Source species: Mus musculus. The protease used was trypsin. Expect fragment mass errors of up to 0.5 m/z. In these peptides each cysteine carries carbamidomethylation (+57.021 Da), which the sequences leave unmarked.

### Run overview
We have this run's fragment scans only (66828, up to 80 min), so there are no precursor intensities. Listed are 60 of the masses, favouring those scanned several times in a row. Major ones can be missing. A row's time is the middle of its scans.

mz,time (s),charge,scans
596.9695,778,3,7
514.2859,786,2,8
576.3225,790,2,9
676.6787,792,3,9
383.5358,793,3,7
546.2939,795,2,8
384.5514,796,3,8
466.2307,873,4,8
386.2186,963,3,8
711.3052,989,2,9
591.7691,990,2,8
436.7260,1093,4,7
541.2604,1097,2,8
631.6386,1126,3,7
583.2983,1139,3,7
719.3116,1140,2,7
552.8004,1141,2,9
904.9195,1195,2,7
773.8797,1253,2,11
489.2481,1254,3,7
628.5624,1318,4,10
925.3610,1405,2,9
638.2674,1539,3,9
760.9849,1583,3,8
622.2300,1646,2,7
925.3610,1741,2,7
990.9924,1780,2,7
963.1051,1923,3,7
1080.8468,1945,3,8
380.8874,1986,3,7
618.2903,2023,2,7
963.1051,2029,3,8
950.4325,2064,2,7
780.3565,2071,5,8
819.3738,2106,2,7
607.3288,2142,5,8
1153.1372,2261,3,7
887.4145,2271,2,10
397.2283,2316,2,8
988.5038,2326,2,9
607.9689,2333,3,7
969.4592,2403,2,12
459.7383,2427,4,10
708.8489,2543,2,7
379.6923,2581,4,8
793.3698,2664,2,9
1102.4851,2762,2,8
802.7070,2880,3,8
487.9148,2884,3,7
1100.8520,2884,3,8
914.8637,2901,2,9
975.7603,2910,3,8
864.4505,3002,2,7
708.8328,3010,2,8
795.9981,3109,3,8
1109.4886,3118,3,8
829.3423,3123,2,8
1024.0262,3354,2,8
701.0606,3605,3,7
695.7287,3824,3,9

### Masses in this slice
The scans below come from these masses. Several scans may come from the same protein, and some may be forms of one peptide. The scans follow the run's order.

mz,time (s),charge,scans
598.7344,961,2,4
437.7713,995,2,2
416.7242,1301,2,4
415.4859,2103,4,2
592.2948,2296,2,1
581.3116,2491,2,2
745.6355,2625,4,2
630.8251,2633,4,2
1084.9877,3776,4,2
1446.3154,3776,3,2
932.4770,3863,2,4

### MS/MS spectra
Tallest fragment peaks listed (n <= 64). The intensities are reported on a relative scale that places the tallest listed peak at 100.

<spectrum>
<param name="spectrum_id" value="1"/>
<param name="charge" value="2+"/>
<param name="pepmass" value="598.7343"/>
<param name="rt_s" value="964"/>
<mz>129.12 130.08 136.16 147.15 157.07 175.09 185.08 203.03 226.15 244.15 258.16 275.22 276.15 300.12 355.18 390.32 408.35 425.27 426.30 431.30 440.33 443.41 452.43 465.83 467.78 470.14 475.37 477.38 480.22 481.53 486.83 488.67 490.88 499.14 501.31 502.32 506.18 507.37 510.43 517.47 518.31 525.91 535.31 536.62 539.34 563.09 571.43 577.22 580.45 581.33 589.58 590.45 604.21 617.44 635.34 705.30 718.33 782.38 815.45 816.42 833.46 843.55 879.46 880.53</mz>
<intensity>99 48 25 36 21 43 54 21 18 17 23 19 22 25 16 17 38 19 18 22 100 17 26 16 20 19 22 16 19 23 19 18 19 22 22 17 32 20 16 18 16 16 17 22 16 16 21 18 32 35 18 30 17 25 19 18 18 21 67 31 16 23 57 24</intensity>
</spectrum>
Assignment: DSDPM[+15.9949]ETEEK (confidence 0.99)
Fragment ions:
| m/z | ion |
|---|---|
| 147.15 | y1 |
| 276.15 | y2 |
| 506.18 | y4 |
| 635.34 | y5 |
| 782.38 | y6 |
| 879.46 | y7 |
| 440.33 | y7^2 |
| 203.03 | b2 |
| 129.12 | y1-18 |
| 258.16 | y2-18 |
| 185.08 | b2-18 |
| 300.12 | b3-18 |
| 175.09 | a2 |
| 880.53 | y7 M+1 |

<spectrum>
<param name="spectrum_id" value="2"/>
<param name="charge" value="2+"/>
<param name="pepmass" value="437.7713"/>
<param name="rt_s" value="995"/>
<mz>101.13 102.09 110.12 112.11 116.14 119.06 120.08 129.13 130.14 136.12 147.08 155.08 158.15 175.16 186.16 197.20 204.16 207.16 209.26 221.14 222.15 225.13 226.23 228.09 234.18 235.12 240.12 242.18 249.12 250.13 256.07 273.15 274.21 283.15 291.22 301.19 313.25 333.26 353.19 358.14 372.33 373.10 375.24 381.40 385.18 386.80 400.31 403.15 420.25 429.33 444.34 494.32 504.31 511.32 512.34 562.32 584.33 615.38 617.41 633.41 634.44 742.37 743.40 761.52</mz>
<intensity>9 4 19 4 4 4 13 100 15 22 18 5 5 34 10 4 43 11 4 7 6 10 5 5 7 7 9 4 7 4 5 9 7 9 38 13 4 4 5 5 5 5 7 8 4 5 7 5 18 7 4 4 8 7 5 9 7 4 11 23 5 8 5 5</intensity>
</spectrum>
Assignment: LKATQVSK (confidence 0.90); or QIKTISGK (confidence 0.05)
More than one peptide fits the precursor and some of the fragments.
Fragment ions, taking the likeliest candidate:
| m/z | ion |
|---|---|
| 147.08 | y1 |
| 234.18 | y2 |
| 333.26 | y3 |
| 562.32 | y5 |
| 633.41 | y6 |
| 761.52 | y7 |
| 381.40 | y7^2 |
| 242.18 | b2 |
| 313.25 | b3 |
| 129.13 | y1-18 |
| 444.34 | y4-17 |
| 615.38 | y6-18 |
| 225.13 | b2-17 |
| 634.44 | y6 M+1 |

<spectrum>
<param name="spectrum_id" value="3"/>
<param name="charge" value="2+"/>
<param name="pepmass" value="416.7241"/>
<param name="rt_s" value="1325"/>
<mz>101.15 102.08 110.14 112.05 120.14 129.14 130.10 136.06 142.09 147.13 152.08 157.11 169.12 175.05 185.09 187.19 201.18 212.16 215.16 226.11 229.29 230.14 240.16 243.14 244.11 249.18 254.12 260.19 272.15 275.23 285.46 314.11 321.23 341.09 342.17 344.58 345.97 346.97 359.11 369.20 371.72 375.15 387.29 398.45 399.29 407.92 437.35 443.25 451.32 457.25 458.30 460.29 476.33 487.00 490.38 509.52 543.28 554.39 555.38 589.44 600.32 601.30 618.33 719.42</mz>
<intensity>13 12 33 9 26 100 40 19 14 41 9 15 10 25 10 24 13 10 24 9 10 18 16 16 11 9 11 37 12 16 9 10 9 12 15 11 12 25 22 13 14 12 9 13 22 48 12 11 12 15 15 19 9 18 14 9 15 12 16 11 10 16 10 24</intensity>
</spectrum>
Assignment: LTQDDIK (confidence 0.85); or LTNEDIK (confidence 0.10)
More than one peptide fits the precursor and some of the fragments.
Fragment ions, taking the likeliest candidate:
| m/z | ion |
|---|---|
| 147.13 | y1 |
| 260.19 | y2 |
| 375.15 | y3 |
| 490.38 | y4 |
| 618.33 | y5 |
| 719.42 | y6 |
| 215.16 | b2 |
| 458.30 | b4 |
| 129.14 | y1-18 |
| 187.19 | a2 |
| 407.92 | precursor-18^2 |

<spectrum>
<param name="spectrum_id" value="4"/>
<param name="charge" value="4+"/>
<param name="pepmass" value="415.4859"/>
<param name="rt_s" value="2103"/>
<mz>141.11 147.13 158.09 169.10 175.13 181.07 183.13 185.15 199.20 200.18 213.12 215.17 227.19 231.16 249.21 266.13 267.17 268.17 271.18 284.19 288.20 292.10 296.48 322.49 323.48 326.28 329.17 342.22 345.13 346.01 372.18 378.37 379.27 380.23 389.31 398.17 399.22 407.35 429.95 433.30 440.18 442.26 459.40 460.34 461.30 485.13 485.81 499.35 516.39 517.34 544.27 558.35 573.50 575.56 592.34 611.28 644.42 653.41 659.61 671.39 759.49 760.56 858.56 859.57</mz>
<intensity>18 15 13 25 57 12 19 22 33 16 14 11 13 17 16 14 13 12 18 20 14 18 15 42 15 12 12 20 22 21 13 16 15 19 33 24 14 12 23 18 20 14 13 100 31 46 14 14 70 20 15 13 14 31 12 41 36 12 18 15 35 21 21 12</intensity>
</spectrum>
Assignment: ILDPAYQVDKGGKVR (confidence 0.99)
Fragment ions:
| m/z | ion |
|---|---|
| 175.13 | y1 |
| 459.40 | y4 |
| 516.39 | y5 |
| 644.42 | y6 |
| 759.49 | y7 |
| 380.23 | y7^2 |
| 858.56 | y8 |
| 429.95 | y8^2 |
| 575.56 | y10^2 |
| 611.28 | y11^2 |
| 659.61 | y12^2 |
| 227.19 | b2 |
| 342.22 | b3 |
| 158.09 | y1-17 |
| 199.20 | a2 |
| 499.35 | y5-17 or b9-18^2 |
| 517.34 | y5 M+1 |
| 760.56 | y7 M+1 |
| 859.57 | y8 M+1 |

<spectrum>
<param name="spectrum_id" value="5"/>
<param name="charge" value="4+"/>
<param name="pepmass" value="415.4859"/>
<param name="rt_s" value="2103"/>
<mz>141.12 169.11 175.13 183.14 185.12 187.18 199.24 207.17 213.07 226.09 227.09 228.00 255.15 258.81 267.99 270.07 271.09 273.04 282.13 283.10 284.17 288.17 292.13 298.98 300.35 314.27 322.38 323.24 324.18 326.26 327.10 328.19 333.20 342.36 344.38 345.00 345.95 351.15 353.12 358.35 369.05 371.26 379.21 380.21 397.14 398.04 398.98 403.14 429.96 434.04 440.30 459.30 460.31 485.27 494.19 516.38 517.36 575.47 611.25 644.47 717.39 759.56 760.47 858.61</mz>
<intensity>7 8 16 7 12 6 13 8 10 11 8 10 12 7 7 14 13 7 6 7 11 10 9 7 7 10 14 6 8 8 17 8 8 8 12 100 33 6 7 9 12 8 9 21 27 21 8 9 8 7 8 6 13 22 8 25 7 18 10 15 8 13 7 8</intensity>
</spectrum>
The same precursor as scan 4 and at about the same time. Shared peaks include that scan's y5, y6, y7, y7^2, y8, y8^2, y10^2 and y11^2.
Assignment: ILDPAYQVDKGGKVR (confidence 0.99)
Fragment ions:
| m/z | ion |
|---|---|
| 175.13 | y1 |
| 459.30 | y4 |
| 516.38 | y5 |
| 258.81 | y5^2 |
| 644.47 | y6 |
| 759.56 | y7 |
| 380.21 | y7^2 |
| 858.61 | y8 |
| 429.96 | y8^2 |
| 494.19 | y9^2 |
| 575.47 | y10^2 |
| 611.25 | y11^2 |
| 440.30 | y12^3 |
| 342.36 | b3 |
| 199.24 | a2 |
| 314.27 | a3 |
| 517.36 | y5 M+1 |
| 760.47 | y7 M+1 |

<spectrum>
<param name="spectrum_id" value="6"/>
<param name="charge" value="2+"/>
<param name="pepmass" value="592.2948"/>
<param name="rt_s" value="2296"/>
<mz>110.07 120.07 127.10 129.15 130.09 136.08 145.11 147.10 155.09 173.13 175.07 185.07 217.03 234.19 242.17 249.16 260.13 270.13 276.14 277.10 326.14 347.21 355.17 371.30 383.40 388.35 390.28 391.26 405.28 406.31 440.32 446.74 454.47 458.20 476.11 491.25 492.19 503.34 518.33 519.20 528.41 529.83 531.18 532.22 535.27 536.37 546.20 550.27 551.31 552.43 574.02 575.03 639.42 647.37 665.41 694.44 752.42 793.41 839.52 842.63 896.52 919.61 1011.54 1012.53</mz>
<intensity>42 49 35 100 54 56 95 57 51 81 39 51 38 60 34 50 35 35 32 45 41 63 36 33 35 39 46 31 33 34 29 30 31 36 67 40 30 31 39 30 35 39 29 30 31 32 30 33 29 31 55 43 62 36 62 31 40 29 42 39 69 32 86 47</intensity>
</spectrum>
Assignment: ATDGSLYEISK (confidence 0.99)
Fragment ions:
| m/z | ion |
|---|---|
| 147.10 | y1 |
| 234.19 | y2 |
| 347.21 | y3 |
| 639.42 | y5 |
| 752.42 | y6 |
| 839.52 | y7 |
| 896.52 | y8 |
| 1011.54 | y9 |
| 173.13 | b2 |
| 129.15 | y1-18 |
| 155.09 | b2-18 |
| 270.13 | b3-18 |
| 145.11 | a2 |
| 260.13 | a3 |
| 136.08 | immonium Y |
| 1012.53 | y9 M+1 |

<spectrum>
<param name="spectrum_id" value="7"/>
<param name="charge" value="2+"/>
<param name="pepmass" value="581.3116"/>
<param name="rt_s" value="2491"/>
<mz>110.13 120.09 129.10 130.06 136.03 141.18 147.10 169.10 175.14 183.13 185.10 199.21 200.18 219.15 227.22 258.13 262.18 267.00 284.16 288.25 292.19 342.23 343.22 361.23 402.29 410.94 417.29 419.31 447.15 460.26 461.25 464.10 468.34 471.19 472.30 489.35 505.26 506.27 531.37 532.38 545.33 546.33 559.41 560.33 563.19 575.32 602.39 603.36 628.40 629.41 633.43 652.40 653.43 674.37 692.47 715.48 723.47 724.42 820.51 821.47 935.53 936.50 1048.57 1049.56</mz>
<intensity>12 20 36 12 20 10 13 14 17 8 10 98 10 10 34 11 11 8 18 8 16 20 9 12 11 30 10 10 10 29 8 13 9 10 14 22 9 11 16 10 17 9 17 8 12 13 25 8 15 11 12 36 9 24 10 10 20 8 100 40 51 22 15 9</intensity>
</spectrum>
Compared with scan 4, this peptide measures about 497.31 Da lighter. The peaks in common include that scan's b2 and b3. Moved by the same mass, divided by the ion's charge: scan 4's y6 to 147.10 (y1 here), y7 to 262.18 (y2 here), y8 to 361.23 (y3 here), y12^2 to 410.94 (y7^2 here).
Assignment: ILDPAYQVDK (confidence 0.99)
Fragment ions:
| m/z | ion |
|---|---|
| 147.10 | y1 |
| 262.18 | y2 |
| 361.23 | y3 |
| 489.35 | y4 |
| 652.40 | y5 |
| 723.47 | y6 |
| 820.51 | y7 |
| 410.94 | y7^2 |
| 935.53 | y8 |
| 468.34 | y8^2 |
| 1048.57 | y9 |
| 227.22 | b2 |
| 342.23 | b3 |
| 129.10 | y1-18 |
| 472.30 | y4-17 |
| 199.21 | a2 |
| 136.03 | immonium Y |
| 653.43 | y5 M+1 |
| 724.42 | y6 M+1 |
| 821.47 | y7 M+1 |
| 936.50 | y8 M+1 |
| 1049.56 | y9 M+1 |

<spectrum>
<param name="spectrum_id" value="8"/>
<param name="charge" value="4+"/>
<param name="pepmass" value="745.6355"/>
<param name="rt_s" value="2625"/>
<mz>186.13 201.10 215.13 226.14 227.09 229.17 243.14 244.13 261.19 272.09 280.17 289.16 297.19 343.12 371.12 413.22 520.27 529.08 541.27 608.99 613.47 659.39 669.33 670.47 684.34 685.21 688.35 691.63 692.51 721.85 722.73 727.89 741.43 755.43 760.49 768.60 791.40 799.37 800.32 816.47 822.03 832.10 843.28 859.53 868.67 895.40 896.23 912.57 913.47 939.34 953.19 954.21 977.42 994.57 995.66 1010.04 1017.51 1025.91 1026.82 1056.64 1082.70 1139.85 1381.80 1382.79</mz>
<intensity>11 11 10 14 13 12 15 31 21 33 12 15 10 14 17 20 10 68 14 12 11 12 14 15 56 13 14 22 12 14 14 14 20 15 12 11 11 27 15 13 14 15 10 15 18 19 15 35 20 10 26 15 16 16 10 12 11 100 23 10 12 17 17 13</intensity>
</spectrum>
Assignment: QCVENADLPEGEKKPIDQRLEGIVNK (confidence 0.99)
Fragment ions:
| m/z | ion |
|---|---|
| 261.19 | y2 |
| 659.39 | y6 |
| 1056.64 | y9 |
| 529.08 | y9^2 |
| 1381.80 | y12 |
| 691.63 | y12^2 |
| 912.57 | y16^2 |
| 608.99 | y16^3 |
| 977.42 | y17^2 |
| 1025.91 | y18^2 |
| 721.85 | y19^3 |
| 1139.85 | y20^2 |
| 822.03 | y22^3 |
| 289.16 | b2 |
| 243.14 | y2-18 |
| 244.13 | y2-17 |
| 272.09 | b2-17 |
| 371.12 | b3-17 |
| 799.37 | b7-18 |
| 684.34 | y18^3 or b6-18 |
| 755.43 | y13^2 or y7-17 |
| 741.43 | precursor-18^4 |
| 800.32 | b7-18 M+1 |
| 1382.79 | y12 M+1 |

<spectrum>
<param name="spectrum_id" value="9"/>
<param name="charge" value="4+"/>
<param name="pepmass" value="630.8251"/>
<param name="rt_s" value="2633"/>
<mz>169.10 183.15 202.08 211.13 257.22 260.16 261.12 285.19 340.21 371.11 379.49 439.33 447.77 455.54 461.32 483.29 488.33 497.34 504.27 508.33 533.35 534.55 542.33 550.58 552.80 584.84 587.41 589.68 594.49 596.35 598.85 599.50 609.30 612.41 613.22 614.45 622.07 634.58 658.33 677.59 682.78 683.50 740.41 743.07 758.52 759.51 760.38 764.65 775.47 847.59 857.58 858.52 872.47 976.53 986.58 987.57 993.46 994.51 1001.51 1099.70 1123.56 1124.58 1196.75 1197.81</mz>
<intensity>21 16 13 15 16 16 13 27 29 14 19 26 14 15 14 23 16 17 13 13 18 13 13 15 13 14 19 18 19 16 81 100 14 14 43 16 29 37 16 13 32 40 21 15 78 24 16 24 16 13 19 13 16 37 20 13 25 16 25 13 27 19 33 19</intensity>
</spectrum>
Assignment: SNCKPSTFAYPAPLEVPKEKEK (confidence 0.99)
Fragment ions:
| m/z | ion |
|---|---|
| 533.35 | y4 |
| 758.52 | y6 |
| 857.58 | y7 |
| 986.58 | y8 |
| 1099.70 | y9 |
| 550.58 | y9^2 |
| 1196.75 | y10 |
| 598.85 | y10^2 |
| 634.58 | y11^2 |
| 682.78 | y12^2 |
| 764.65 | y13^2 |
| 202.08 | b2 |
| 587.41 | b5 |
| 775.47 | b7 |
| 993.46 | b9 |
| 497.34 | b9^2 |
| 976.53 | b9-17 |
| 759.51 | y6 M+1 |
| 858.52 | y7 M+1 |
| 987.57 | y8 M+1 |
| 1197.81 | y10 M+1 |

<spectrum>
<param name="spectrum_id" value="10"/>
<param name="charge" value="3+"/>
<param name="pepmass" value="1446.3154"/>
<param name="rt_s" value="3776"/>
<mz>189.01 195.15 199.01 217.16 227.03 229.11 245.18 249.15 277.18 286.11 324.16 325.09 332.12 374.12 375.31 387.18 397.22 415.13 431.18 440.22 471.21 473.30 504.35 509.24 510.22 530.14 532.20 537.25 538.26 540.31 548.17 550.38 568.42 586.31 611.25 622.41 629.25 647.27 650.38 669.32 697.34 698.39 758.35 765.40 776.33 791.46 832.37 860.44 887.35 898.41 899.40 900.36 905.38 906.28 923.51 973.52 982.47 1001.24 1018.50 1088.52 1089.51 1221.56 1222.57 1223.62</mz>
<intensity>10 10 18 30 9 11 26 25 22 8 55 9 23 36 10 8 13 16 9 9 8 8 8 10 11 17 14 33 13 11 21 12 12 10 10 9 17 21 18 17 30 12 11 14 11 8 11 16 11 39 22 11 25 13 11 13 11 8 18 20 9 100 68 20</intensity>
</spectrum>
Assignment: DTSEDVEELVEPVAAHGPKIEEEEQEPEPPEPFEYIDD (confidence 0.60); or something else (confidence 0.40)
Fragment ions:
| m/z | ion |
|---|---|
| 249.15 | y2 |
| 898.41 | y7 |
| 1221.56 | y10 |
| 217.16 | b2 |
| 548.17 | b5 |
| 647.27 | b6 |
| 324.16 | b6^2 |
| 776.33 | b7 |
| 905.38 | b8 |
| 1018.50 | b9 |
| 286.11 | b3-18 |
| 629.25 | b6-18 |
| 758.35 | b7-18 |
| 887.35 | b8-18 |
| 899.40 | y7 M+1 |
| 906.28 | b8 M+1 |
| 1222.57 | y10 M+1 |

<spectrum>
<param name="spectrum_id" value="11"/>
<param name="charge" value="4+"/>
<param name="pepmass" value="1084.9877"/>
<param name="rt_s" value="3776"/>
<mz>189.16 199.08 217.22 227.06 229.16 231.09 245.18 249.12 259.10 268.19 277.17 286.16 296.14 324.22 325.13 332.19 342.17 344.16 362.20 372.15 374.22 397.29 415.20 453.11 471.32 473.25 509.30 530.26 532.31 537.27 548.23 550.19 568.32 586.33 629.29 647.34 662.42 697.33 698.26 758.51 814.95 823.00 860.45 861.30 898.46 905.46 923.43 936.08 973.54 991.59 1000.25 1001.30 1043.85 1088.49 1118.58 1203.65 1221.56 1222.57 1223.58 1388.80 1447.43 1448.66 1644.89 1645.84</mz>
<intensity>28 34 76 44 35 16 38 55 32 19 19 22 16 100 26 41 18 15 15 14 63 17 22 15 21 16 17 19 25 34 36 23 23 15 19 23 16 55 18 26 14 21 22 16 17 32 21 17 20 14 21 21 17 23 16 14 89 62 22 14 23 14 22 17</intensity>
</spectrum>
Assignment: DTSEDVEELVEPVAAHGPKIEEEEQEPEPPEPFEYIDD (confidence 0.90)
Fragment ions:
| m/z | ion |
|---|---|
| 249.12 | y2 |
| 362.20 | y3 |
| 898.46 | y7 |
| 1221.56 | y10 |
| 217.22 | b2 |
| 548.23 | b5 |
| 647.34 | b6 |
| 324.22 | b6^2 |
| 905.46 | b8 |
| 231.09 | y2-18 |
| 344.16 | y3-18 |
| 1203.65 | y10-18 |
| 199.08 | b2-18 |
| 286.16 | b3-18 |
| 415.20 | b4-18 |
| 530.26 | b5-18 |
| 629.29 | b6-18 |
| 189.16 | a2 |
| 1222.57 | y10 M+1 |

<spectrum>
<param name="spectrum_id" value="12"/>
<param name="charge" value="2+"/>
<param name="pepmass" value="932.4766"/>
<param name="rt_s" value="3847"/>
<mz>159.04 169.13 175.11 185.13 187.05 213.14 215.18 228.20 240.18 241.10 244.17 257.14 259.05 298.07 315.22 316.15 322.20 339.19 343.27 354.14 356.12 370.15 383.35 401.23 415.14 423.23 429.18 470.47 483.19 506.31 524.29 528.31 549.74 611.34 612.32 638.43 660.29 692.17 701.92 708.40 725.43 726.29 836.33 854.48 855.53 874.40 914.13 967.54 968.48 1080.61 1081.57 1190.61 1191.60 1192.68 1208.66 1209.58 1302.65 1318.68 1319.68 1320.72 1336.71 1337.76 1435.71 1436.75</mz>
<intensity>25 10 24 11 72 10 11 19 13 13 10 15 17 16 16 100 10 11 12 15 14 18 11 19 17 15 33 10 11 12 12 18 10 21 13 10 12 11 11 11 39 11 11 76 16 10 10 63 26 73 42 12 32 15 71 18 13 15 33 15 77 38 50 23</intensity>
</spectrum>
Assignment: GEEIVQQLIENSTTFR (confidence 0.99)
Fragment ions:
| m/z | ion |
|---|---|
| 175.11 | y1 |
| 322.20 | y2 |
| 423.23 | y3 |
| 524.29 | y4 |
| 611.34 | y5 |
| 725.43 | y6 |
| 854.48 | y7 |
| 967.54 | y8 |
| 1080.61 | y9 |
| 1208.66 | y10 |
| 1336.71 | y11 |
| 1435.71 | y12 |
| 187.05 | b2 |
| 316.15 | b3 |
| 429.18 | b4 |
| 528.31 | b5 |
| 506.31 | y4-18 |
| 708.40 | y6-17 |
| 1190.61 | y10-18 |
| 1191.60 | y10-17 |
| 1318.68 | y11-18 |
| 1319.68 | y11-17 |
| 169.13 | b2-18 |
| 298.07 | b3-18 |
| 638.43 | b6-18 |
| 159.04 | a2 |
| 401.23 | a4 |
| 726.29 | y6 M+1 |
| 855.53 | y7 M+1 |
| 968.48 | y8 M+1 |
| 1081.57 | y9 M+1 |
| 1192.68 | y10-17 M+1 |
| 1209.58 | y10 M+1 |
| 1320.72 | y11-17 M+1 |
| 1337.76 | y11 M+1 |
| 1436.75 | y12 M+1 |

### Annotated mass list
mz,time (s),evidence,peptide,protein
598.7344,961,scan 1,DSDPM[+15.9949]ETEEK,Psmd1
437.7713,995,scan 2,LKATQVSK,-
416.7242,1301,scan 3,LTQDDIK,Trmt6
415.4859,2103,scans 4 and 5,ILDPAYQVDKGGKVR,Mybpc1
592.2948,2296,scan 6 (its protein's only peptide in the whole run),ATDGSLYEISK,Pus7l (rests on one peptide)
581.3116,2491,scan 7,ILDPAYQVDK,Mybpc1
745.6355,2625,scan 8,QCVENADLPEGEKKPIDQRLEGIVNK,Psmd1
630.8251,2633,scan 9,SNCKPSTFAYPAPLEVPKEKEK,Psmd1
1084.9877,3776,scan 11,DTSEDVEELVEPVAAHGPKIEEEEQEPEPPEPFEYIDD,Psmd1
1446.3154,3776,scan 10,DTSEDVEELVEPVAAHGPKIEEEEQEPEPPEPFEYIDD (uncertain),"Psmd1, if the peptide is right"
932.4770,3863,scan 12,GEEIVQQLIENSTTFR,Trmt6

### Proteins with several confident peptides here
- Scans 1, 8, 9 and 11: 4 peptides of 26S proteasome non-ATPase regulatory subunit 1 (Psmd1, Q3TXS7). These scans cover residues 111-136, 293-302, 804-825 and 916-953 of its 953 residues. Scan 10 may belong here too.
- Scans 3 and 12: 2 peptides of tRNA (adenine(58)-N(1))-methyltransferase non-catalytic subunit TRM6 (Trmt6, Q8CE96). These scans cover residues 107-113 and 122-137 of its 497 residues.
- Scans 4, 5 and 7: 2 peptides of Myosin-binding protein C, slow-type (Mybpc1, Q6P6L5). These scans cover residues 258-272 of its 1124 residues.